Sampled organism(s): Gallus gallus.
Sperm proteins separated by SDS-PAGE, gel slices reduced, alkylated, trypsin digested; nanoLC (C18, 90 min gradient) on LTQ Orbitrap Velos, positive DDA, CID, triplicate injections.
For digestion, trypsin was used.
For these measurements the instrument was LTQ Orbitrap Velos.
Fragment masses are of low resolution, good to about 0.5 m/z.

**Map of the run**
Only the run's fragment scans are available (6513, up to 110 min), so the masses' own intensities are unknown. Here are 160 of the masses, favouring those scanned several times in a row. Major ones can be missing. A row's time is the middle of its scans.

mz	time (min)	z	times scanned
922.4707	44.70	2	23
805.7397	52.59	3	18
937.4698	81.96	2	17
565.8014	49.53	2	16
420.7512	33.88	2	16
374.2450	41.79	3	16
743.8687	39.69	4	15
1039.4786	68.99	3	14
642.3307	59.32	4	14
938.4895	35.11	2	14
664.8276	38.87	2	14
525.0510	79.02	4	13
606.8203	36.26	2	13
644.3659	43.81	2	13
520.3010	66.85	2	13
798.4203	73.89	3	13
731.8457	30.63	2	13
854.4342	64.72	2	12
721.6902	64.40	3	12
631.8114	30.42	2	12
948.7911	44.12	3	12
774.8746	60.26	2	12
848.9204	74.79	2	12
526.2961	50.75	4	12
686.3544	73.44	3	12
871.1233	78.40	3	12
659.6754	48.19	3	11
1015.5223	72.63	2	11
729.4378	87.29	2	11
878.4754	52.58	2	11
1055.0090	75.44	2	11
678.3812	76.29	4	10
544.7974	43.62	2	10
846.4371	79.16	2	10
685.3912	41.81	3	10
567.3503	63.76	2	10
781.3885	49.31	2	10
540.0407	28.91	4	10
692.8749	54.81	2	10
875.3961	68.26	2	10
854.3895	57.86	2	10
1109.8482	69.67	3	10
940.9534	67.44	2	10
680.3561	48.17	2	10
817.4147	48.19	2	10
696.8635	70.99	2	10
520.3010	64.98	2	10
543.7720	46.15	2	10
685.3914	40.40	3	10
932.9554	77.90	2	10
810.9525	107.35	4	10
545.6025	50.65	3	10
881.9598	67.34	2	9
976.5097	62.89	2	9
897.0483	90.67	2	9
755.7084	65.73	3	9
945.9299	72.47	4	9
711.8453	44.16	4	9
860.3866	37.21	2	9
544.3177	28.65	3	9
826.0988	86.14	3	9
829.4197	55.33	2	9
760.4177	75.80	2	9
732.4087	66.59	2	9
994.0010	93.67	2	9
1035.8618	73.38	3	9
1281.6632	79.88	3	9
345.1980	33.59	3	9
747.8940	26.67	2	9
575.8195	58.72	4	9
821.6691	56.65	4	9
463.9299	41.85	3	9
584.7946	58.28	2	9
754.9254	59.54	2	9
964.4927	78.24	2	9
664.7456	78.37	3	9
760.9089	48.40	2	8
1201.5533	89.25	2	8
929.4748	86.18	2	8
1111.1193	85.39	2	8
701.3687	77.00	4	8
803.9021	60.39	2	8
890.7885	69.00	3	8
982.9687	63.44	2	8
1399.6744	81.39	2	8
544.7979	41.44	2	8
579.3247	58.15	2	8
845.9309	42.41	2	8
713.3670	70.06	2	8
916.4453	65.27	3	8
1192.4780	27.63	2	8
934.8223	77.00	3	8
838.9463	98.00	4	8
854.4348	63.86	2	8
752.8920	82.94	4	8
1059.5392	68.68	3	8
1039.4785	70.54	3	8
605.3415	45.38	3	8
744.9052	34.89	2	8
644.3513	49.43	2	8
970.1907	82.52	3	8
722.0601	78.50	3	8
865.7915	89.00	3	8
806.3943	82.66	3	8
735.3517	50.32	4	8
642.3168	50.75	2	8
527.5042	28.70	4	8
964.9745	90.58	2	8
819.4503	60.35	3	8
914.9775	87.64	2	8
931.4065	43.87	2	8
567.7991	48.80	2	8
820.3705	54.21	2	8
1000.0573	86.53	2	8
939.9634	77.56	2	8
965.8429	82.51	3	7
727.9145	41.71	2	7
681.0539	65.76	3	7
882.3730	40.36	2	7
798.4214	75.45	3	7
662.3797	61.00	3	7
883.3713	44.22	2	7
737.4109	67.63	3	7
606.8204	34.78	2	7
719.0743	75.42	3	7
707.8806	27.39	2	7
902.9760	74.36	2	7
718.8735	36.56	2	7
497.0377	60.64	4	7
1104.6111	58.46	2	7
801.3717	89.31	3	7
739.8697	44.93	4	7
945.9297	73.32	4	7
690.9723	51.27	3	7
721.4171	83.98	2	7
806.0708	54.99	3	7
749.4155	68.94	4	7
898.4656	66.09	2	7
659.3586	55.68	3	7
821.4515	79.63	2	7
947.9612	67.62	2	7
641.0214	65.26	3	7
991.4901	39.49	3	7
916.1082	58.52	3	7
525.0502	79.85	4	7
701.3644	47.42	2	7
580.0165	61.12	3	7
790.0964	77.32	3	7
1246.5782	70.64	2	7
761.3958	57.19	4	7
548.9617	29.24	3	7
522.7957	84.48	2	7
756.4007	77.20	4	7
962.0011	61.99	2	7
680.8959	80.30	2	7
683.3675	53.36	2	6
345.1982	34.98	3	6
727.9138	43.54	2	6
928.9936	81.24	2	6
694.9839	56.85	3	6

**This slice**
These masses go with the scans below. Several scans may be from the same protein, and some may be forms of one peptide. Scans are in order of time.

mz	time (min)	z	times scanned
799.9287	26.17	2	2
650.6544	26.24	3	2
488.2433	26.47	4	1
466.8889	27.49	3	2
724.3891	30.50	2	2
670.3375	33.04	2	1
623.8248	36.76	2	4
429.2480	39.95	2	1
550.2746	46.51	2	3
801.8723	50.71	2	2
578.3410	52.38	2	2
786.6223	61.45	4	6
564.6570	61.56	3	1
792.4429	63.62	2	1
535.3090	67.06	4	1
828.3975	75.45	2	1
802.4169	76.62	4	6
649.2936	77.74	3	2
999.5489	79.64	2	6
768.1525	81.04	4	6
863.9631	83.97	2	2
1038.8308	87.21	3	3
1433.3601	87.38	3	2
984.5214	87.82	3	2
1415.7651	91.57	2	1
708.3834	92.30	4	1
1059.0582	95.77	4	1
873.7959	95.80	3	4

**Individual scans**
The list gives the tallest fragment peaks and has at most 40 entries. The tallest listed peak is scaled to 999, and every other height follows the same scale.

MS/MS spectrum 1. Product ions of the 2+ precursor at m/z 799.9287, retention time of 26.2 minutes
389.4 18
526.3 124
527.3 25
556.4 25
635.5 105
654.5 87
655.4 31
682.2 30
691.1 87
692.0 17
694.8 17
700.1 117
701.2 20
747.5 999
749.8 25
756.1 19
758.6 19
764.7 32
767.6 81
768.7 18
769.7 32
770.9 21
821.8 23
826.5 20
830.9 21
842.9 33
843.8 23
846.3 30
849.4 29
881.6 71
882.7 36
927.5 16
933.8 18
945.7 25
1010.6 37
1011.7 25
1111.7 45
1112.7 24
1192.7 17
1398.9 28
Assignments:
| m/z | ion |
|---|---|
| 389.4 | y3 +LTR |
| 526.3 | y4 +H |
| 654.5 | y5 +K |
| 767.6 | y6 +I |
| 881.6 | y7 +N |
| 1010.6 | y8 +E |
| 1111.7 | y9 +T |
| 556.4 | y9++ |
| 635.5 | y11++ +GT |
| 1398.9 | y12 +E |
| 700.1 | y12++ |
| 945.7 | b9 |
| 691.1 | y12-H2O++ |
| 927.5 | b9-H2O |
| 1192.7 | b11-H2O |
| 527.3 | y4 iso1 |
| 655.4 | y5 iso1 |
| 768.7 | y6 iso1 |
| 882.7 | y7 iso1 |
| 1011.7 | y8 iso1 |
| 1112.7 | y9 iso1 |
Peptide matches:
  TVEGTTENIKHLTR	very strong, 99%
From: Cytochrome b-c1 complex subunit 1, mitochondrial (UQCRC1, A0A8V1A3B4)

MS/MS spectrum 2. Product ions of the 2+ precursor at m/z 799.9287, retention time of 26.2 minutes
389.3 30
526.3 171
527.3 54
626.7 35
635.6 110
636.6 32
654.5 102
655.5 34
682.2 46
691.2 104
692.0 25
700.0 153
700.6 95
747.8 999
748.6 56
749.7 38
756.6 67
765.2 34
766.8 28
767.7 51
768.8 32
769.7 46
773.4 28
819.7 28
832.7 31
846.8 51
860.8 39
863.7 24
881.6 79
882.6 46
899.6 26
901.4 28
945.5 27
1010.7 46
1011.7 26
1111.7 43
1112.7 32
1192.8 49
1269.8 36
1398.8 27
Same precursor as scan 1 and at about the same time. Recurring here: scan 1's y5, y6, y7, y8, y9, y11++, y12 and y12++.
Assignments:
| m/z | ion |
|---|---|
| 389.3 | y3 +LTR |
| 526.3 | y4 +H |
| 654.5 | y5 +K |
| 767.7 | y6 +I |
| 881.6 | y7 +N |
| 1010.7 | y8 +E |
| 1111.7 | y9 +T |
| 1269.8 | y11 +GT |
| 635.6 | y11++ |
| 1398.8 | y12 +E |
| 700.0 | y12++ |
| 945.5 | b9 |
| 863.7 | y7-H2O |
| 691.2 | y12-H2O++ |
| 527.3 | y4 iso1 |
| 655.5 | y5 iso1 |
| 768.8 | y6 iso1 |
| 882.6 | y7 iso1 |
| 1011.7 | y8 iso1 |
| 1112.7 | y9 iso1 |
Peptide matches:
  TVEGTTENIKHLTR	very strong, 99%
From: Cytochrome b-c1 complex subunit 1, mitochondrial (UQCRC1, A0A8V1A3B4)

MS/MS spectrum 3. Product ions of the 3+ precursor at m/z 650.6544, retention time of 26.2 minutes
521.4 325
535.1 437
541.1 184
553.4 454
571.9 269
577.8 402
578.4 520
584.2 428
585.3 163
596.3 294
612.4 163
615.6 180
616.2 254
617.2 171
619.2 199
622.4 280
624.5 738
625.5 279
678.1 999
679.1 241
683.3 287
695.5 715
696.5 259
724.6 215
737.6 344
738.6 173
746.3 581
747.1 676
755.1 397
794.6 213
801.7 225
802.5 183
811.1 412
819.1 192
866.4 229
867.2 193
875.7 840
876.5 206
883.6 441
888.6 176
Assignments:
| m/z | ion |
|---|---|
| 553.4 | y4 |
| 624.5 | y5 +A |
| 695.5 | y6 +A |
| 794.6 | y7 +V |
| 521.4 | y9++ +C(+57.02)S |
| 678.1 | y12++ +SPE |
| 746.3 | y13++ +H |
| 811.1 | y14++ +E |
| 875.7 | y15++ +E |
| 584.2 | y15+++ |
| 596.3 | b5 |
| 683.3 | b6 +S |
| 888.6 | b16++ |
| 625.5 | y5 iso1 |
| 696.5 | y6 iso1 |
Peptide matches:
  SLEEHSPEC(+57.02)SVAAHIKR	very strong, 99%
From: Dynein light chain (DYL2, E1C5T9)

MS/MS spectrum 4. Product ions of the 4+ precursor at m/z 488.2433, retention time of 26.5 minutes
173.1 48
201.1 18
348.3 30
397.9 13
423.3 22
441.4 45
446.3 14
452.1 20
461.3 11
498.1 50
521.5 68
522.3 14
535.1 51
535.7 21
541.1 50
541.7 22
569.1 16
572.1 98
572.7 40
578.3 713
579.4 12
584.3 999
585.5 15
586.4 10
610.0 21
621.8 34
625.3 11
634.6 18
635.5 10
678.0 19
Assignments:
| m/z | ion |
|---|---|
| 521.5 | y9++ |
| 423.3 | y11+++ +PE |
| 498.1 | y13+++ +HS |
| 541.1 | y14+++ +E |
| 584.3 | y15+++ +E |
| 621.8 | y16+++ +L |
| 173.1 | a2 |
Peptide matches:
  SLEEHSPEC(+57.02)SVAAHIKR	very strong, 99%
From: Dynein light chain (DYL2, E1C5T9)

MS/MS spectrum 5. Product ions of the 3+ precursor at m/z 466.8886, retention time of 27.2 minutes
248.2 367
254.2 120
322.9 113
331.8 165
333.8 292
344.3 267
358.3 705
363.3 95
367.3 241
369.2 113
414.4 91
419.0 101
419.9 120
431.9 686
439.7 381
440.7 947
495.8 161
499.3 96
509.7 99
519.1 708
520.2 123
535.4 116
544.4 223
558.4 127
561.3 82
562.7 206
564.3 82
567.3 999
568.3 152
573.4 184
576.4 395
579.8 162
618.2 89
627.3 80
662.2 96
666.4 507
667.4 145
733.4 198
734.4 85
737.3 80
Assignments:
| m/z | ion |
|---|---|
| 248.2 | y2 +TK |
| 363.3 | y3 +D |
| 666.4 | y6 +M(+15.99)GV |
| 333.8 | y6++ |
| 737.3 | y7 +A |
| 369.2 | y7++ |
| 419.9 | y8++ +T |
| 573.4 | y10++ +C(+57.02)F |
| 254.2 | b2 +RP |
| 414.4 | b3 +C(+57.02) |
| 561.3 | b4 +F |
| 331.8 | b5++ +T |
| 733.4 | b6 +A |
| 367.3 | b6++ |
| 440.7 | b7++ +M(+15.99) |
| 576.4 | b10++ +GVD |
| 358.3 | b6-H2O++ |
| 431.9 | b7-H2O++ |
| 567.3 | b10-H2O++ |
| 519.1 | b9++ or y5 |
| 667.4 | y6 iso1 |
| 734.4 | b6 iso1 |
Peptide matches:
  RPC(+57.02)FTAM(+15.99)GVDTK	very strong, 99%
From: Albumin (ALB, P19121)

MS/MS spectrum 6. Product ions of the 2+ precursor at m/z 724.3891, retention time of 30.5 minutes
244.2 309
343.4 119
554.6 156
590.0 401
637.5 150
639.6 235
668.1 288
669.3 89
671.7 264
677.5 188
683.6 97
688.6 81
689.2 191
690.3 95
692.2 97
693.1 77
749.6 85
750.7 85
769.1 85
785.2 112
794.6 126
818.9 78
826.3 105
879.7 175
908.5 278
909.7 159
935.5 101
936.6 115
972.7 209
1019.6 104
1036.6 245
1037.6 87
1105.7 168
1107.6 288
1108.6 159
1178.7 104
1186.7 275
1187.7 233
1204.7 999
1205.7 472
Assignments:
| m/z | ion |
|---|---|
| 244.2 | y2 +PK |
| 343.4 | y3 +V |
| 794.6 | y6 +C(+57.02)YK |
| 908.5 | y7 +N |
| 1036.6 | y8 +Q |
| 1107.6 | y9 +A |
| 554.6 | y9++ |
| 1178.7 | y10 +A |
| 590.0 | y10++ |
| 639.6 | y11++ +V |
| 668.1 | y12++ +G |
| 1105.7 | b10 |
| 1204.7 | b11 +V |
| 1019.6 | y8-NH3 |
| 1186.7 | b11-H2O |
| 909.7 | y7 iso1 |
| 1037.6 | y8 iso1 |
| 1108.6 | y9 iso1 |
| 1205.7 | b11 iso1 |
Peptide matches:
  IGVAAQNC(+57.02)YKVPK	very strong, 99%
From: Triosephosphate isomerase (TPI1, P00940)

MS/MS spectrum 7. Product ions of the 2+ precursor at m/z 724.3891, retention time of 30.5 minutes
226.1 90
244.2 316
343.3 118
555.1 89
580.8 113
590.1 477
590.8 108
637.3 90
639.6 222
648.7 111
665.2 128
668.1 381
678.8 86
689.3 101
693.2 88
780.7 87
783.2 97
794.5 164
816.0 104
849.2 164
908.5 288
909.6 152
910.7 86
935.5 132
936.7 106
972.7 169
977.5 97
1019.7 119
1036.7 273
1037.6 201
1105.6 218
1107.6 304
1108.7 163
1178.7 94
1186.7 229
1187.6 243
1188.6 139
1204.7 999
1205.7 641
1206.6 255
Same precursor as scan 6 and at about the same time. Recurring here: that scan's y6, y7, y8, y9, y10, y10++, y11++ and y12++.
Assignments:
| m/z | ion |
|---|---|
| 244.2 | y2 +PK |
| 343.3 | y3 +V |
| 794.5 | y6 +C(+57.02)YK |
| 908.5 | y7 +N |
| 1036.7 | y8 +Q |
| 1107.6 | y9 +A |
| 1178.7 | y10 +A |
| 590.1 | y10++ |
| 639.6 | y11++ +V |
| 668.1 | y12++ +G |
| 977.5 | b9 |
| 1105.6 | b10 +K |
| 1204.7 | b11 +V |
| 226.1 | y2-H2O |
| 1186.7 | b11-H2O |
| 1187.6 | b11-NH3 |
| 909.6 | y7 iso1 |
| 1037.6 | y8 iso1 |
| 1108.7 | y9 iso1 |
| 1188.6 | b11-NH3 iso1 |
| 1205.7 | b11 iso1 |
Peptide matches:
  IGVAAQNC(+57.02)YKVPK	very strong, 99%
From: Triosephosphate isomerase (TPI1, P00940)

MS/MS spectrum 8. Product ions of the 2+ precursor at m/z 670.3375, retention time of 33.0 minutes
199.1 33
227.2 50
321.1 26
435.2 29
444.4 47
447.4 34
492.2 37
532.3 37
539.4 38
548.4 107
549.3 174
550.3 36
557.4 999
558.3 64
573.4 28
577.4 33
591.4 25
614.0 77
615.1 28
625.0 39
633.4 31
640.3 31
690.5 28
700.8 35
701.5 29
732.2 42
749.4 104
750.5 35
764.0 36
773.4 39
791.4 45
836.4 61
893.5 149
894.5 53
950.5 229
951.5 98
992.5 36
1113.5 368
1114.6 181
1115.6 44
Assignments:
| m/z | ion |
|---|---|
| 321.1 | y2 +C(+71.04)K |
| 435.2 | y3 +N |
| 492.2 | y4 +G |
| 549.3 | y5 +G |
| 749.4 | y7 +VT |
| 836.4 | y8 +S |
| 893.5 | y9 +G |
| 950.5 | y10 +G |
| 1113.5 | y11 +Y |
| 557.4 | y11++ |
| 614.0 | y12++ +I |
| 227.2 | b2 +II |
| 591.4 | b6 |
| 690.5 | b7 +V |
| 791.4 | b8 +T |
| 532.3 | y5-NH3 |
| 633.4 | y6-NH3 |
| 548.4 | y11-H2O++ |
| 573.4 | b6-H2O |
| 773.4 | b8-H2O |
| 199.1 | a2 |
| 550.3 | y5 iso1 |
| 750.5 | y7 iso1 |
| 894.5 | y9 iso1 |
| 951.5 | y10 iso1 |
| 1114.6 | y11 iso1 |
Peptide matches:
  IIYGGSVTGGNC(+71.04)K	moderate, 75%
  other	very weak, 25%
From: Triosephosphate isomerase (TPI1, P00940), if the peptide is right

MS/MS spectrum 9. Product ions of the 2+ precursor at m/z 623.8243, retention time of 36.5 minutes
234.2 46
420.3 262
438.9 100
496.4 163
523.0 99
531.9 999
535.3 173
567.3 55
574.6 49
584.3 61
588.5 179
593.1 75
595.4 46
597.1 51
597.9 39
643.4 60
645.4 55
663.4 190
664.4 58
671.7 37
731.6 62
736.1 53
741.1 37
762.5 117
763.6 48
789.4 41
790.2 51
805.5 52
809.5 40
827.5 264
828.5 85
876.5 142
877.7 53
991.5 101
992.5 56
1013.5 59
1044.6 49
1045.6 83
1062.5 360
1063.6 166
Assignments:
| m/z | ion |
|---|---|
| 234.2 | y2 +SK |
| 420.3 | y3 +W |
| 535.3 | y4 +D |
| 663.4 | y5 +K |
| 762.5 | y6 +V |
| 876.5 | y7 +N |
| 438.9 | y7++ |
| 991.5 | y8 +D |
| 496.4 | y8++ |
| 1062.5 | y9 +A |
| 531.9 | y9++ |
| 588.5 | y10++ +I |
| 584.3 | b6 |
| 827.5 | b8 +KD |
| 1013.5 | b9 +W |
| 645.4 | y5-H2O |
| 1044.6 | y9-H2O |
| 1045.6 | y9-NH3 |
| 523.0 | y9-H2O++ |
| 567.3 | b6-NH3 |
| 809.5 | b8-H2O |
| 664.4 | y5 iso1 |
| 763.6 | y6 iso1 |
| 828.5 | b8 iso1 |
| 877.7 | y7 iso1 |
| 992.5 | y8 iso1 |
| 1063.6 | y9 iso1 |
Peptide matches:
  AIADNVKDWSK	very strong, 99%
From: Triosephosphate isomerase (TPI1, P00940)

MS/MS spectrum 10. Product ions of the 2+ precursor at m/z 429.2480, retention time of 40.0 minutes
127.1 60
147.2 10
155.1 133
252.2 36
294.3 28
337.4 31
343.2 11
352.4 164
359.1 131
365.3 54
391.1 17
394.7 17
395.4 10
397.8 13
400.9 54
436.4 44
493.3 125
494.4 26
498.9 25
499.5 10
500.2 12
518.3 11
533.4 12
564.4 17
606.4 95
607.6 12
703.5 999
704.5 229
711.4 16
Assignments:
| m/z | ion |
|---|---|
| 147.2 | y1 +K |
| 294.3 | y2 +F |
| 606.4 | y6 |
| 703.5 | y7 +P |
| 352.4 | y7++ |
| 400.9 | y8++ +P |
| 155.1 | b2 +GP |
| 252.2 | b3 +P |
| 436.4 | b5 +LA |
| 564.4 | b7 +GA |
| 711.4 | b8 +F |
| 127.1 | a2 |
| 337.4 | a4 |
| 493.3 | y5 or b6 |
| 607.6 | y6 iso1 |
| 704.5 | y7 iso1 |
Peptide matches:
  GPPLAGAFK	very strong, 99%
From: Parkin coregulated (PACRG, A0A8V0XPB6)

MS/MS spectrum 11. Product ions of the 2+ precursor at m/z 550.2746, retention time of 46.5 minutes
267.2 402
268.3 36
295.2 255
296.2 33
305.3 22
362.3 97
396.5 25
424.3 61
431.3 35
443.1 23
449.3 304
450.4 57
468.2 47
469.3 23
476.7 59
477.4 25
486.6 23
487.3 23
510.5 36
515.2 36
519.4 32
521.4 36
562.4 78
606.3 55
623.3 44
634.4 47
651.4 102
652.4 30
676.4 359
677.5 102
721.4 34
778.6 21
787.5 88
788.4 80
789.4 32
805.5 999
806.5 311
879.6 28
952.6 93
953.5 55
Assignments:
| m/z | ion |
|---|---|
| 305.3 | y3 +TGK |
| 362.3 | y4 +G |
| 449.3 | y5 +S |
| 562.4 | y6 +L |
| 676.4 | y7 +N |
| 805.5 | y8 +E |
| 952.6 | y9 +F |
| 295.2 | b2 +FF |
| 424.3 | b3 +E |
| 651.4 | b5 +NL |
| 953.5 | b9 |
| 431.3 | y5-H2O |
| 787.5 | y8-H2O |
| 521.4 | b4-NH3 |
| 634.4 | b5-NH3 |
| 721.4 | b6-NH3 |
| 879.6 | b8-NH3 |
| 267.2 | a2 |
| 450.4 | y5 iso1 |
| 652.4 | b5 iso1 |
| 677.5 | y7 iso1 |
| 806.5 | y8 iso1 |
Peptide matches:
  FFENLSGTGK	very strong, 99%
From: ATP-dependent 6-phosphofructokinase (PFKP, A0A8V0XHN0)

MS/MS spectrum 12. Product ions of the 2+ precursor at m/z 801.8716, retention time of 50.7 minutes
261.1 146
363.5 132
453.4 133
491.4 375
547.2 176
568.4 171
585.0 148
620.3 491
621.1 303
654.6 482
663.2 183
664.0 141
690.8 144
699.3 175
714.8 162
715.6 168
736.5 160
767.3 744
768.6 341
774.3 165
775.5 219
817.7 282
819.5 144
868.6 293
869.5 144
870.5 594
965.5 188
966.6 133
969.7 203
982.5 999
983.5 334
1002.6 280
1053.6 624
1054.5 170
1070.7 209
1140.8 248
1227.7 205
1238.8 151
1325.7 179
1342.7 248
Assignments:
| m/z | ion |
|---|---|
| 363.5 | y3 +STR |
| 491.4 | y4 +Q |
| 620.3 | y5 +E |
| 767.3 | y6 +F |
| 868.6 | y7 +T |
| 982.5 | y8 +N |
| 1053.6 | y9 +A |
| 1140.8 | y10 +S |
| 1227.7 | y11 +S |
| 1342.7 | y12 +D |
| 261.1 | b2 +FL |
| 1325.7 | y12-NH3 |
| 819.5 | b8-NH3 |
| 965.5 | b9-H2O or y8-NH3 |
| 869.5 | y7 iso1 |
| 1054.5 | y9 iso1 |
Peptide matches:
  FLDSSANTFEQSTR	very strong, 99%
From: Transmembrane protein 67 (TMEM67, A0A8V0YL98)

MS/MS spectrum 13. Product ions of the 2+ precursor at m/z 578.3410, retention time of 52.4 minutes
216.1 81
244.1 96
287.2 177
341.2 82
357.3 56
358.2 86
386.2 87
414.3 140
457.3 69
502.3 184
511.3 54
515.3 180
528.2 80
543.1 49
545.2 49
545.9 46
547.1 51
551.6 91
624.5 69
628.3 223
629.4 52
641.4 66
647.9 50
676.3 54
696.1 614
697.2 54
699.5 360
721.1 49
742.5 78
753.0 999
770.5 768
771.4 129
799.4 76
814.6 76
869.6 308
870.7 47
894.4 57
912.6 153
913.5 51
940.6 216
Assignments:
| m/z | ion |
|---|---|
| 244.1 | y2 +PK |
| 357.3 | y3 +L |
| 414.3 | y4 +G |
| 515.3 | y5 +T |
| 628.3 | y6 +I |
| 699.5 | y7 +A |
| 770.5 | y8 +A |
| 869.6 | y9 +V |
| 940.6 | y10 +A |
| 216.1 | b2 +TN |
| 287.2 | b3 +A |
| 386.2 | b4 +V |
| 457.3 | b5 +A |
| 528.2 | b6 +A |
| 641.4 | b7 +I |
| 742.5 | b8 +T |
| 799.4 | b9 +G |
| 912.6 | b10 +L |
| 341.2 | y7-H2O++ |
| 511.3 | b6-NH3 |
| 894.4 | b10-H2O |
| 358.2 | a4 |
| 629.4 | y6 iso1 |
| 771.4 | y8 iso1 |
| 870.7 | y9 iso1 |
| 913.5 | b10 iso1 |
Peptide matches:
  TNAVAAITGLPK	very strong, 99%
From: Enkurin, TRPC channel interacting protein (ENKUR, A0A8V0XEW6)

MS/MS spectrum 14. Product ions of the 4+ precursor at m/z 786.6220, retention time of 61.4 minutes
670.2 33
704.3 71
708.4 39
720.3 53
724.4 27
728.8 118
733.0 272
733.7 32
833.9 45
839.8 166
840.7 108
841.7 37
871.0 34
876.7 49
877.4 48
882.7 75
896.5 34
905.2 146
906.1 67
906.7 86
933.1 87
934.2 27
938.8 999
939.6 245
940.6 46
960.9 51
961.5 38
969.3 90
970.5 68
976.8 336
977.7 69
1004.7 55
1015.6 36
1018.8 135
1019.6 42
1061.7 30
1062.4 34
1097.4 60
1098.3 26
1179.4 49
Assignments:
| m/z | ion |
|---|---|
| 905.2 | y15++ |
| 969.3 | y16++ +Q |
| 1004.7 | y17++ +A |
| 1061.7 | y18++ +N |
| 938.8 | y24+++ |
| 976.8 | y25+++ +N |
| 733.0 | b13++ |
Peptide matches:
  TDNPAEC(+57.02)YANAQEQLNQHIKETQDVVK	very strong, 99%
From: Albumin (ALB, P19121)

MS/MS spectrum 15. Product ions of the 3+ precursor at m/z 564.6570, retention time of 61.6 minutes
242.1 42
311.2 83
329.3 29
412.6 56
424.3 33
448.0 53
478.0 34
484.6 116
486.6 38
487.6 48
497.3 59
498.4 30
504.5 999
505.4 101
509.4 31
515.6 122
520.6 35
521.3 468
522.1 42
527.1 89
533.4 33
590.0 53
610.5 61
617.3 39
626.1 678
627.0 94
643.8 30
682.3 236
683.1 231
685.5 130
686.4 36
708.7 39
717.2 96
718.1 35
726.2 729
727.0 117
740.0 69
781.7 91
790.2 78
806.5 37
Assignments:
| m/z | ion |
|---|---|
| 497.3 | y5 |
| 610.5 | y6 +L |
| 412.6 | y8++ +GR |
| 448.0 | y9++ +A |
| 504.5 | y10++ +L |
| 626.1 | y12++ +KD |
| 726.2 | y14++ +SL |
| 484.6 | y14+++ |
| 790.2 | y15++ +Q |
| 527.1 | y15+++ |
| 242.1 | b2 +(+42.01)-AQ |
| 685.5 | b6 |
| 717.2 | y14-H2O++ |
| 424.3 | b4-H2O |
| 311.2 | b3-H2O or y3-H2O |
| 682.3 | b13++ or y13++ |
| 686.4 | b6 iso1 |
Peptide matches:
  (+42.01)-AQSLKDLAGRLPAGPR	very strong, 99%
From: Prohibitin-2 (PHB2, Q5ZMN3)

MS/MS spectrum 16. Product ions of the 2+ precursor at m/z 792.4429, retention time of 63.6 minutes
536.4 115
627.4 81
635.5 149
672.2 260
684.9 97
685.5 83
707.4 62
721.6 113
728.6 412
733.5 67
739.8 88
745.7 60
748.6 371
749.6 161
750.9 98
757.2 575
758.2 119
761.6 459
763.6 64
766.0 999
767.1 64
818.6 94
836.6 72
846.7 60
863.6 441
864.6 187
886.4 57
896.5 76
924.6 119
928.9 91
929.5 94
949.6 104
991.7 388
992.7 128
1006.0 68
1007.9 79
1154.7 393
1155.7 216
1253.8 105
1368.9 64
Assignments:
| m/z | ion |
|---|---|
| 536.4 | y4 |
| 635.5 | y5 +V |
| 748.6 | y6 +I |
| 863.6 | y7 +D |
| 991.7 | y8 +K |
| 1154.7 | y9 +Y |
| 1253.8 | y10 +V |
| 627.4 | y10++ |
| 1368.9 | y11 +D |
| 684.9 | y11++ |
| 728.6 | y12++ +S |
| 721.6 | b6 |
| 836.6 | b7 +D |
| 949.6 | b8 +I |
| 846.7 | y7-NH3 |
| 818.6 | b7-H2O |
| 749.6 | y6 iso1 |
| 864.6 | y7 iso1 |
| 992.7 | y8 iso1 |
| 1155.7 | y9 iso1 |
Peptide matches:
  KSDVYKDIVTFLR	very strong, 99%
From: Outer dynein arm docking complex subunit 2 (ARMC4, A0A8V0XG65)

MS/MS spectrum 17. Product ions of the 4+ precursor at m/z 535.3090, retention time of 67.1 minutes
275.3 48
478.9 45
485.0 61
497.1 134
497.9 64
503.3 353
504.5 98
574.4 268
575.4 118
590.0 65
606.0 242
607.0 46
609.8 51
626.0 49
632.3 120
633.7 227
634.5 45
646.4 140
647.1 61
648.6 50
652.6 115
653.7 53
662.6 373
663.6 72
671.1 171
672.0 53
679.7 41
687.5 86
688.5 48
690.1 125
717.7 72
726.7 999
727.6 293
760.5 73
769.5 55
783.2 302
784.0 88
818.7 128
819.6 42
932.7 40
Assignments:
| m/z | ion |
|---|---|
| 275.3 | y2 +KK |
| 503.3 | y4 +VE |
| 574.4 | y5 +A |
| 687.5 | y6 +I |
| 590.0 | y10++ |
| 633.7 | y11++ +S |
| 690.1 | y12++ +L |
| 632.3 | b5 |
| 760.5 | b6 +Q |
| 606.0 | b10++ |
| 662.6 | b11++ +L |
| 726.7 | b12++ +Q |
| 783.2 | b13++ +I |
| 818.7 | b14++ +A |
| 504.5 | y4 iso1 |
| 575.4 | y5 iso1 |
| 688.5 | y6 iso1 |
Peptide matches:
  VRNFDQLSHLLQIAVEKK	very strong, 99%
From: Outer dynein arm docking complex subunit 2 (ARMC4, A0A8V0XG65)

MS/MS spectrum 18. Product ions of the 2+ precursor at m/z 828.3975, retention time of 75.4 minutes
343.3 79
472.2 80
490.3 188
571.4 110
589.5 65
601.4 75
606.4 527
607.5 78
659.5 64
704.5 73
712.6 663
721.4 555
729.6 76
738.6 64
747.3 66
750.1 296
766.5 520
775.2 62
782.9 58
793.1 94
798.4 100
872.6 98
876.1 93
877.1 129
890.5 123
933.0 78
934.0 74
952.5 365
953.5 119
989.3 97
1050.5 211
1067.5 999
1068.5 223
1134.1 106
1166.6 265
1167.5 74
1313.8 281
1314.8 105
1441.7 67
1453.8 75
Assignments:
| m/z | ion |
|---|---|
| 490.3 | y4 |
| 704.5 | y6 +VD |
| 989.3 | y9 +STP |
| 952.5 | b10 |
| 1166.6 | b12 +VD |
| 472.2 | y4-H2O |
| 747.3 | y14-H2O++ |
| 1453.8 | a15 |
| 953.5 | b10 iso1 |
| 1167.5 | b12 iso1 |
Peptide matches:
  SGSNLAHSTPVDMPSR	strong, 85%
  other	very weak, 15%
From: Folliculin interacting protein 2 (FNIP2, F1NVA7)

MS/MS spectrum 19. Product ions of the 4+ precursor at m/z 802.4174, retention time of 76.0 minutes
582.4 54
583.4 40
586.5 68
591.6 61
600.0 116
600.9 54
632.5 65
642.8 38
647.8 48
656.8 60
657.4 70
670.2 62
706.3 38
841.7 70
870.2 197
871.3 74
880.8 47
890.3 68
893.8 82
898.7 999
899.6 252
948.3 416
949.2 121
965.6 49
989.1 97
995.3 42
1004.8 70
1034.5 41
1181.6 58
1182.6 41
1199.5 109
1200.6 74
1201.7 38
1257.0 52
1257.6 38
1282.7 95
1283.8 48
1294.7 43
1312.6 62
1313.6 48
Assignments:
| m/z | ion |
|---|---|
| 582.4 | y5 |
| 1282.7 | y11 |
| 841.7 | y15++ |
| 870.2 | y16++ +G |
| 898.7 | y17++ +G |
| 948.3 | y18++ +V |
| 1004.8 | y19++ +L |
| 893.8 | y25+++ |
| 989.1 | y28+++ +ASQ |
| 1199.5 | b11 |
| 1312.6 | b12 +L |
| 656.8 | b12++ |
| 1034.5 | b10-H2O |
| 1181.6 | b11-H2O |
| 1294.7 | b12-H2O |
| 1200.6 | b11 iso1 |
| 1283.8 | y11 iso1 |
| 1313.6 | b12 iso1 |
Peptide matches:
  ELASQHDVDGFLVGGASLKPEFVDIINAKH	strong, 90%
From: Triosephosphate isomerase (TPI1, P00940)

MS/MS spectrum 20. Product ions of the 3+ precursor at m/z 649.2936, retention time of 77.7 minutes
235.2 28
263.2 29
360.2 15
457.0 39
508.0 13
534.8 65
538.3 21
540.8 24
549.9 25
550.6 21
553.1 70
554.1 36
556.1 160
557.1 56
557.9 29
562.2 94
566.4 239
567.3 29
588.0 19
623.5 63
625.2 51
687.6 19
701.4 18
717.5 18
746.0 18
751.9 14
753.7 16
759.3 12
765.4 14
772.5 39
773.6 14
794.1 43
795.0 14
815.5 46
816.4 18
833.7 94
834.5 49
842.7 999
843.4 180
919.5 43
Assignments:
| m/z | ion |
|---|---|
| 538.3 | y4 |
| 625.2 | y5 +S |
| 772.5 | y6 +F |
| 919.5 | y7 +M(+15.99) |
| 566.4 | y9++ +PD |
| 623.5 | y10++ +N |
| 794.1 | y13++ +PPF |
| 842.7 | y14++ +P |
| 263.2 | b2 +YV |
| 815.5 | b7 |
| 833.7 | y14-H2O++ |
| 235.2 | a2 |
| 773.6 | y6 iso1 |
| 816.4 | b7 iso1 |
Peptide matches:
  YVPPPFNPDM(+15.99)FSFDEK	very strong, 99%
From: Albumin (ALB, P19121)

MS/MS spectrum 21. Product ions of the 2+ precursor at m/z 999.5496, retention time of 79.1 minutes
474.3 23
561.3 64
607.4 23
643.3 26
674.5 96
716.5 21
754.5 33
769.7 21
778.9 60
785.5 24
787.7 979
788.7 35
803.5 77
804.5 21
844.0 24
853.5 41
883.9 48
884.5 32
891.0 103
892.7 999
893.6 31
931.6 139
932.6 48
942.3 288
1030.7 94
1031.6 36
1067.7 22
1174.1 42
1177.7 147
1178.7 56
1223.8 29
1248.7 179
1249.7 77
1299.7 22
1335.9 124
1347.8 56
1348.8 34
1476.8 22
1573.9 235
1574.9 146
Assignments:
| m/z | ion |
|---|---|
| 474.3 | y4 |
| 561.3 | y5 +S |
| 674.5 | y6 +L |
| 931.6 | y8 +KE |
| 1030.7 | y9 +V |
| 1177.7 | y10 +F |
| 1248.7 | y11 +A |
| 1347.8 | y12 +V |
| 1476.8 | y13 +E |
| 1573.9 | y14 +P |
| 787.7 | y14++ |
| 844.0 | y15++ +L |
| 892.7 | y16++ +P |
| 942.3 | y17++ +V |
| 1067.7 | b10 |
| 785.5 | y7-H2O |
| 932.6 | y8 iso1 |
| 1031.6 | y9 iso1 |
| 1249.7 | y11 iso1 |
| 1348.8 | y12 iso1 |
| 1574.9 | y14 iso1 |
Peptide matches:
  DVPLPEVAFVKELSAQQK	very strong, 99%
From: Cytochrome c oxidase subunit 4 (COX4I1, A0A8V0XW68)

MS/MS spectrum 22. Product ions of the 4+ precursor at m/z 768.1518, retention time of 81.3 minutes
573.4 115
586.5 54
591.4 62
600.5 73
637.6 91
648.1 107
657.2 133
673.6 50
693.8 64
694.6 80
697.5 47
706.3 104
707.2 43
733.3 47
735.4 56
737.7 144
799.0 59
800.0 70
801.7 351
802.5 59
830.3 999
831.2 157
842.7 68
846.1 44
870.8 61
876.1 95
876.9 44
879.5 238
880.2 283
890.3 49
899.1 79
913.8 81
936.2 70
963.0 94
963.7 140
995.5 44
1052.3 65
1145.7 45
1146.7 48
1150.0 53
Against scan 19, the neutral mass is about 137.06 Da lighter. The peaks in common include scan 19's b12++. Shifted by that mass, divided by the ion's charge: that scan's y11 to 1145.7 (y10 here), y16++ to 801.7 (y15++ here), y17++ to 830.3 (y16++ here), y18++ to 879.5 (y17++ here), y19++ to 936.2 (y18++ here).
Assignments:
| m/z | ion |
|---|---|
| 1145.7 | y10 |
| 573.4 | y10++ |
| 637.6 | y11++ +K |
| 737.7 | y13++ +SL |
| 801.7 | y15++ +GA |
| 830.3 | y16++ +G |
| 879.5 | y17++ +V |
| 936.2 | y18++ +L |
| 995.5 | b9 |
| 1052.3 | b10 +G |
| 600.5 | b11++ +F |
| 657.2 | b12++ +L |
| 706.3 | b13++ +V |
| 799.0 | b16++ +GGA |
| 899.1 | b18++ +SL |
| 963.0 | b19++ +K |
| 876.1 | b25+++ |
| 913.8 | b26+++ or y26-H2O+++ |
Peptide matches:
  ELASQHDVDGFLVGGASLKPEFVDIINAK	very strong, 99%
From: Triosephosphate isomerase (TPI1, P00940)

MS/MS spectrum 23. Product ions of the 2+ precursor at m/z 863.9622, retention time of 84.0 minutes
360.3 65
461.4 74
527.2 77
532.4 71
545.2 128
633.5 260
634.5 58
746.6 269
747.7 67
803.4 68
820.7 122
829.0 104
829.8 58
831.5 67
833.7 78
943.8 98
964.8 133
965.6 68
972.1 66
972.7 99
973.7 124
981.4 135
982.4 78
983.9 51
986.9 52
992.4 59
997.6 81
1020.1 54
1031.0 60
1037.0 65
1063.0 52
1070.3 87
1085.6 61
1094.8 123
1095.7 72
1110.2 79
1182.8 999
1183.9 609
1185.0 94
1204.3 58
Assignments:
| m/z | ion |
|---|---|
| 461.4 | y4 |
| 532.4 | y5 +A |
| 633.5 | y6 +T |
| 746.6 | y7 +L |
| 972.7 | y9 +LL |
| 1182.8 | y11 +PL |
| 360.3 | b3 +DED |
| 545.2 | b5 +GQ |
| 1094.8 | b10 |
| 527.2 | b5-H2O |
| 634.5 | y6 iso1 |
| 747.7 | y7 iso1 |
| 1095.7 | b10 iso1 |
| 1183.9 | y11 iso1 |
Peptide matches:
  DEDGQPLLLLTASNLK	very strong, 99%
From: Outer dynein arm docking complex subunit 2 (ARMC4, A0A8V0XG65)

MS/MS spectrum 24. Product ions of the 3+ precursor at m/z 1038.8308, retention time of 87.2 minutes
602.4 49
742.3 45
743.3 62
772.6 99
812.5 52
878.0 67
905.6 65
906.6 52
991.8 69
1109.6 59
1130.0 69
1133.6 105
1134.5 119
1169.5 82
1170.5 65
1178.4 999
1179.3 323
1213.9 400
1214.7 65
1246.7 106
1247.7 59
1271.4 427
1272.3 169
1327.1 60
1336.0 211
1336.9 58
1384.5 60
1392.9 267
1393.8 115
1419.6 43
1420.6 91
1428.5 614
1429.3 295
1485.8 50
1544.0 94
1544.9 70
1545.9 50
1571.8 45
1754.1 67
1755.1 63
Assignments:
| m/z | ion |
|---|---|
| 905.6 | y7 |
| 1133.6 | y9 +LD |
| 1246.7 | y10 +I |
| 1544.0 | y13 +PSI |
| 772.6 | y13++ |
| 1754.1 | y15 +PL |
| 1130.0 | y19++ |
| 1178.4 | y20++ +P |
| 1213.9 | y21++ +A |
| 1271.4 | y22++ +D |
| 1336.0 | y23++ +E |
| 1392.9 | y24++ +N |
| 1428.5 | y25++ +A |
| 1571.8 | b14 |
| 991.8 | b18++ |
| 1420.6 | b25++ |
| 742.3 | b7-H2O |
| 743.3 | b7-NH3 |
| 1247.7 | y10 iso1 |
| 1544.9 | y13 iso1 |
| 1755.1 | y15 iso1 |
Peptide matches:
  C(+57.02)VANEDAPEC(+57.02)SKPLPSIILDEIC(+57.02)QVEK	very strong, 99%
From: Albumin (ALB, P19121)

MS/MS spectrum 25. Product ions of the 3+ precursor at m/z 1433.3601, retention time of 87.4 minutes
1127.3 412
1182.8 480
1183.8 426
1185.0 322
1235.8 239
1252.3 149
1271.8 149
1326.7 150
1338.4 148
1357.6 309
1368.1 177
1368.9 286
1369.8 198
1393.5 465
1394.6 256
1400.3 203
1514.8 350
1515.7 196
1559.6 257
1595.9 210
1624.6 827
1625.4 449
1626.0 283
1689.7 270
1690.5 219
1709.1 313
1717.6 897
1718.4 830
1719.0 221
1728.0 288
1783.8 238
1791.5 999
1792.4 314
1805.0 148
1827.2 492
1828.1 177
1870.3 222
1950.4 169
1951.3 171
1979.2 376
Assignments:
| m/z | ion |
|---|---|
| 1182.8 | y11 |
| 1235.8 | y23++ |
| 1393.5 | y26++ +DEA |
| 1595.9 | y29++ +YEI |
| 1624.6 | y30++ +G |
| 1717.6 | y32++ +GE |
| 1870.3 | y35++ +SAF |
| 1950.4 | y36++ +C(+57.02) |
| 1326.7 | y25-H2O++ |
| 1183.8 | y11 iso1 |
Peptide matches:
  TQLGC(+57.02)SAFGEGYEIDEATVQSEAKDEDGQPLLLLTASNLK	strong, 90%
From: Outer dynein arm docking complex subunit 2 (ARMC4, A0A8V0XG65)

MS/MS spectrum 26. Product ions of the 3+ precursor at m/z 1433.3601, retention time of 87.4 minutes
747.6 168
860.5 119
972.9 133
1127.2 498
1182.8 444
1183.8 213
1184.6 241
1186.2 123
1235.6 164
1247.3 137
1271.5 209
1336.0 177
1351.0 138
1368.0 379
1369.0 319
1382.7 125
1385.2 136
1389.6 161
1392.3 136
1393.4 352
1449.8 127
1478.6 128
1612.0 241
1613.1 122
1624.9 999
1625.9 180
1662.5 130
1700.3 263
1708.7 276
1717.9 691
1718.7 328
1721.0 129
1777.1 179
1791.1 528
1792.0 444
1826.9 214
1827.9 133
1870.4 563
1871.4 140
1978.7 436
Same precursor as scan 25 and at about the same time. The peaks in common include that scan's y11, y23++ and y26++.
Assignments:
| m/z | ion |
|---|---|
| 1182.8 | y11 |
| 1368.0 | y13 +GQ |
| 1612.0 | y15 +ED |
| 1235.6 | y23++ |
| 1336.0 | y25++ +EA |
| 1393.4 | y26++ +D |
| 1449.8 | y27++ +I |
| 1791.1 | y33++ |
| 1247.3 | y35+++ +SA |
| 1978.7 | y37++ +GC(+57.02) |
| 1777.1 | b33++ |
| 1382.7 | b13-H2O |
| 1271.5 | y24++ or b12 |
| 1351.0 | y13-NH3 or y38-H2O+++ |
| 1183.8 | y11 iso1 |
| 1369.0 | y13 iso1 |
| 1613.1 | y15 iso1 |
Peptide matches:
  TQLGC(+57.02)SAFGEGYEIDEATVQSEAKDEDGQPLLLLTASNLK	strong, 90%
From: Outer dynein arm docking complex subunit 2 (ARMC4, A0A8V0XG65)

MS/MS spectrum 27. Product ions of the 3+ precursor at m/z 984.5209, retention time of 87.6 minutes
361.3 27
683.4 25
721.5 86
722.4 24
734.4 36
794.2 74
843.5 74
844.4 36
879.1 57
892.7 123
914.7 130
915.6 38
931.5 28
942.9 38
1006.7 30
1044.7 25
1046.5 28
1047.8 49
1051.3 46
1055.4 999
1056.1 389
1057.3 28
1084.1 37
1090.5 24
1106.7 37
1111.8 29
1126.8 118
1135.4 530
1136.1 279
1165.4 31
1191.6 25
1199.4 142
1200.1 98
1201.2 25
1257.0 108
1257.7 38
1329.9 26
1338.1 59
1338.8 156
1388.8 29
Assignments:
| m/z | ion |
|---|---|
| 721.5 | y5 |
| 361.3 | y5++ |
| 879.1 | y15++ |
| 914.7 | y16++ +A |
| 1006.7 | y18++ +AL |
| 1055.4 | y19++ +P |
| 1135.4 | y20++ +C(+57.02) |
| 1199.4 | y21++ +K |
| 1257.0 | y22++ +D |
| 1338.1 | y23++ +Y |
| 892.7 | y23+++ |
| 931.5 | y7-H2O |
| 1044.7 | y8-H2O |
| 722.4 | y5 iso1 |
Peptide matches:
  YIYDKC(+57.02)PALAAVGPIEQLLDYNRIR	strong, 90%
From: Cytochrome b-c1 complex subunit 1, mitochondrial (UQCRC1, A0A8V1A3B4)

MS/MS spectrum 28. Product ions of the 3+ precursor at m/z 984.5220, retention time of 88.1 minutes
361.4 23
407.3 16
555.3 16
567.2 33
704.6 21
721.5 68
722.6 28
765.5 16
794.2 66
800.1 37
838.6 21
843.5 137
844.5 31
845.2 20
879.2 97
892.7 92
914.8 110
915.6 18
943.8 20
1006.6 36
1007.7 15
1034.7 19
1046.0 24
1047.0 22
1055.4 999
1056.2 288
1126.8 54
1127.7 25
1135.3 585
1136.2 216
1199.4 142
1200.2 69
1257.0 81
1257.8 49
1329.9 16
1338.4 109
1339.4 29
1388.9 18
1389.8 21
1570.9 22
The same precursor as scan 27 and at about the same time. Recurring here: scan 27's y16++, y18++, y19++, y20++, y21++, y22++, y23++ and y23+++.
Assignments:
| m/z | ion |
|---|---|
| 721.5 | y5 |
| 361.4 | y5++ |
| 879.2 | y15++ |
| 914.8 | y16++ +A |
| 1006.6 | y18++ +AL |
| 1055.4 | y19++ +P |
| 1135.3 | y20++ +C(+57.02) |
| 1199.4 | y21++ +K |
| 800.1 | y21+++ |
| 1257.0 | y22++ +D |
| 1338.4 | y23++ +Y |
| 892.7 | y23+++ |
| 555.3 | b4 |
| 1046.0 | y19-H2O++ |
| 843.5 | y14++ or b6 |
| 722.6 | y5 iso1 |
Peptide matches:
  YIYDKC(+57.02)PALAAVGPIEQLLDYNRIR	very strong, 99%
From: Cytochrome b-c1 complex subunit 1, mitochondrial (UQCRC1, A0A8V1A3B4)

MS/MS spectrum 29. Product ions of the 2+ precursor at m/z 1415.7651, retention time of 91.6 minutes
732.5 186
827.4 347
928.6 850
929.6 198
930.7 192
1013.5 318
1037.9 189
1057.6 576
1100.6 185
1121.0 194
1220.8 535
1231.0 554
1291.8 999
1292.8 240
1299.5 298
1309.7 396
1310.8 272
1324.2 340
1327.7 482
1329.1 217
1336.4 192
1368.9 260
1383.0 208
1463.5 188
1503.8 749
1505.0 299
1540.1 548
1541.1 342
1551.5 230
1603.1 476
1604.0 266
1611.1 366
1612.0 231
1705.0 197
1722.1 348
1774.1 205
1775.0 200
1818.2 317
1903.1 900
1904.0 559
Against scan 9, the neutral mass is about 1583.88 Da heavier. Shared peaks include that scan's b8 and b9. Moved by the same mass, divided by the ion's charge: scan 9's y2 to 1818.2 (y17 here), y7++ to 1231.0 (y22++ here).
Assignments:
| m/z | ion |
|---|---|
| 732.5 | y7 |
| 928.6 | y9 +PV |
| 1057.6 | y10 +E |
| 1220.8 | y11 +Y |
| 1291.8 | y12 +A |
| 1503.8 | y14 +VL |
| 1603.1 | y15 +V |
| 1818.2 | y17 +SK |
| 1231.0 | y22++ |
| 827.4 | b8 |
| 1013.5 | b9 +W |
| 1100.6 | b10 +S |
| 1327.7 | b12 +KV |
| 1540.1 | b14 +VL |
| 1611.1 | b15 +A |
| 1774.1 | b16 +Y |
| 1903.1 | b17 +E |
| 1309.7 | b12-H2O |
| 929.6 | y9 iso1 |
| 1292.8 | y12 iso1 |
| 1505.0 | y14 iso1 |
| 1541.1 | b14 iso1 |
| 1604.0 | y15 iso1 |
| 1612.0 | b15 iso1 |
| 1775.0 | b16 iso1 |
| 1904.0 | b17 iso1 |
Peptide matches:
  AIADNVKDWSKVVLAYEPVWAIGTGK	strong, 90%
From: Triosephosphate isomerase (TPI1, P00940)

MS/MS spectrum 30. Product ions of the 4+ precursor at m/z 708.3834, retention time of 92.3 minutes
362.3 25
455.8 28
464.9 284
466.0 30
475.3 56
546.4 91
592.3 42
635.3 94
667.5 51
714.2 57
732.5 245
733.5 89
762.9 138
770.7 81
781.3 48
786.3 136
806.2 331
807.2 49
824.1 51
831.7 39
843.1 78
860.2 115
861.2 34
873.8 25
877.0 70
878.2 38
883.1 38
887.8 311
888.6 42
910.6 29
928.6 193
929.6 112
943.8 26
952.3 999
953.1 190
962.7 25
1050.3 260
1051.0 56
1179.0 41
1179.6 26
Assignments:
| m/z | ion |
|---|---|
| 362.3 | y4 |
| 475.3 | y5 +I |
| 546.4 | y6 +A |
| 732.5 | y7 +W |
| 831.7 | y8 +V |
| 928.6 | y9 +P |
| 464.9 | y9++ |
| 770.7 | b14++ |
| 806.2 | b15++ +A |
| 887.8 | b16++ +Y |
| 952.3 | b17++ +E |
| 635.3 | b17+++ |
| 1050.3 | b19++ +PV |
| 762.9 | b20+++ +W |
| 786.3 | b21+++ +A |
| 910.6 | y9-H2O |
| 733.5 | y7 iso1 |
| 929.6 | y9 iso1 |
Peptide matches:
  AIADNVKDWSKVVLAYEPVWAIGTGK	strong, 90%
From: Triosephosphate isomerase (TPI1, P00940)

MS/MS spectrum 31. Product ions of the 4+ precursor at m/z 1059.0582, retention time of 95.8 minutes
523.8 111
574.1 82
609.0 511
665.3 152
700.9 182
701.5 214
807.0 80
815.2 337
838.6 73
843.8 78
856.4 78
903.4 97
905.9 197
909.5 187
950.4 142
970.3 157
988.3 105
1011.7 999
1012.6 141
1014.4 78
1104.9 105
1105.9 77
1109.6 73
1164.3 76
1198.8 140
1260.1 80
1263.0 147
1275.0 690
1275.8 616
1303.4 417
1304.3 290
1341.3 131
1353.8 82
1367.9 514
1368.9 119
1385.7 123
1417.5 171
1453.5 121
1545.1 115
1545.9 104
Assignments:
| m/z | ion |
|---|---|
| 1011.7 | y18++ |
| 1104.9 | y20++ +AD |
| 1275.0 | y23++ +PGW |
| 1303.4 | y24++ +G |
| 1367.9 | y25++ +E |
| 1417.5 | y26++ +V |
| 1545.1 | y29++ +ALA |
| 838.6 | b8 |
| 909.5 | b9 +A |
| 523.8 | b10++ +H |
| 609.0 | b12++ +VA |
| 665.3 | b13++ +L |
| 700.9 | b14++ +A |
| 815.2 | b16++ +VE |
| 843.8 | b17++ +G |
| 1353.8 | b39+++ |
Peptide matches:
  ARDDALPVAHVALAVEGPGWADPDNVVLHVANAIIGRYDR	strong, 90%
From: Cytochrome b-c1 complex subunit 1, mitochondrial (UQCRC1, A0A8V1A3B4)

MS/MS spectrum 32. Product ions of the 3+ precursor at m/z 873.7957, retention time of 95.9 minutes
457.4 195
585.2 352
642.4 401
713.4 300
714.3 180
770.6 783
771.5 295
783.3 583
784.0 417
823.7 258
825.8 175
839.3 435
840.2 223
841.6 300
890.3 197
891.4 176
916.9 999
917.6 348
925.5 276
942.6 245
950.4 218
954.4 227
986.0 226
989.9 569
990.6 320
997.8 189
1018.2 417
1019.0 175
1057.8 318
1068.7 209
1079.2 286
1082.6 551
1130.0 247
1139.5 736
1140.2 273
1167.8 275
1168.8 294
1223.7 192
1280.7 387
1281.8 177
Assignments:
| m/z | ion |
|---|---|
| 457.4 | y4 |
| 585.2 | y5 +Q |
| 642.4 | y6 +G |
| 713.4 | y7 +A |
| 770.6 | y8 +G |
| 841.6 | y9 +A |
| 942.6 | y10 +T |
| 1068.7 | b11 |
| 1167.8 | b12 +V |
| 1280.7 | b13 +L |
| 783.3 | b16++ +GQV |
| 839.3 | b17++ +L |
| 954.4 | b20++ +TAG |
| 989.9 | b21++ +A |
| 1018.2 | b22++ +G |
| 1139.5 | b24++ +QN |
| 916.9 | b19-H2O++ |
| 890.3 | b18++ or y18++ |
| 714.3 | y7 iso1 |
| 771.5 | y8 iso1 |
| 1281.8 | b13 iso1 |
Peptide matches:
  AGLGPEEVSEVVLGQVLTAGAGQNPAR	strong, 90%
From: Acetyl-CoA acetyltransferase 2 (ACAT2, A0A8V0XH76)

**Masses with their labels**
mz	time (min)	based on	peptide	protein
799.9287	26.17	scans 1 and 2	TVEGTTENIKHLTR	UQCRC1
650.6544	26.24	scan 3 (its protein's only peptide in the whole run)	SLEEHSPEC(+57.02)SVAAHIKR	DYL2 (rests on one peptide)
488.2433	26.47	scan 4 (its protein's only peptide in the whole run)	SLEEHSPEC(+57.02)SVAAHIKR	DYL2 (rests on one peptide)
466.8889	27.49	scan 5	RPC(+57.02)FTAM(+15.99)GVDTK	ALB
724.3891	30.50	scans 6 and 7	IGVAAQNC(+57.02)YKVPK	TPI1
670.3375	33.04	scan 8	IIYGGSVTGGNC(+71.04)K (uncertain)	TPI1, if the peptide is right
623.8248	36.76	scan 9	AIADNVKDWSK	TPI1
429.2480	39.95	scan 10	GPPLAGAFK	PACRG
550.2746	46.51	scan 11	FFENLSGTGK	PFKP
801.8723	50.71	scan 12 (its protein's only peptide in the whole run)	FLDSSANTFEQSTR	TMEM67 (rests on one peptide)
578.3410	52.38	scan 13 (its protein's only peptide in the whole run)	TNAVAAITGLPK	ENKUR (rests on one peptide)
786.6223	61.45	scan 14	TDNPAEC(+57.02)YANAQEQLNQHIKETQDVVK	ALB
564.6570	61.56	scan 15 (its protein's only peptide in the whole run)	(+42.01)-AQSLKDLAGRLPAGPR	PHB2 (rests on one peptide)
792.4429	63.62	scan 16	KSDVYKDIVTFLR	ARMC4
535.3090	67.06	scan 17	VRNFDQLSHLLQIAVEKK	ARMC4
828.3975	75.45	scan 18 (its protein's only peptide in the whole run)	SGSNLAHSTPVDMPSR	FNIP2 (rests on one peptide)
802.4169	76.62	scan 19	ELASQHDVDGFLVGGASLKPEFVDIINAKH	TPI1
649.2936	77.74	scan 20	YVPPPFNPDM(+15.99)FSFDEK	ALB
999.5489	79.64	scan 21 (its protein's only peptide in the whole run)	DVPLPEVAFVKELSAQQK	COX4I1 (rests on one peptide)
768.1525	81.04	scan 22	ELASQHDVDGFLVGGASLKPEFVDIINAK	TPI1
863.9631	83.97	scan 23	DEDGQPLLLLTASNLK	ARMC4
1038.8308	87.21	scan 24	C(+57.02)VANEDAPEC(+57.02)SKPLPSIILDEIC(+57.02)QVEK	ALB
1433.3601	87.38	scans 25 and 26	TQLGC(+57.02)SAFGEGYEIDEATVQSEAKDEDGQPLLLLTASNLK	ARMC4
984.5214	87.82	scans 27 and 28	YIYDKC(+57.02)PALAAVGPIEQLLDYNRIR	UQCRC1
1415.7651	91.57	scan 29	AIADNVKDWSKVVLAYEPVWAIGTGK	TPI1
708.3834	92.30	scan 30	AIADNVKDWSKVVLAYEPVWAIGTGK	TPI1
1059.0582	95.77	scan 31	ARDDALPVAHVALAVEGPGWADPDNVVLHVANAIIGRYDR	UQCRC1
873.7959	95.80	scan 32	AGLGPEEVSEVVLGQVLTAGAGQNPAR	ACAT2

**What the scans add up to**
- Scans 1, 2, 27, 28 and 31: 3 peptides of Cytochrome b-c1 complex subunit 1, mitochondrial (UQCRC1, A0A8V1A3B4). These scans cover residues 227-240, 304-343 and 475-499 of its 507 residues.
- Scans 5, 14, 20 and 24: 4 peptides of Albumin (ALB, P19121). These scans cover residues 80-106, 391-417 and 513-540 of its 615 residues.
- Scans 6, 7, 9, 19, 22, 29 and 30: 5 peptides of Triosephosphate isomerase (TPI1, P00940). These scans cover residues 59-71, 149-174 and 219-248 of its 248 residues. Scan 8 may belong here too.
- Scans 16, 17, 23, 25 and 26: 4 peptides of Outer dynein arm docking complex subunit 2 (ARMC4, A0A8V0XG65). These scans cover residues 104-161 and 331-343 of its 1096 residues.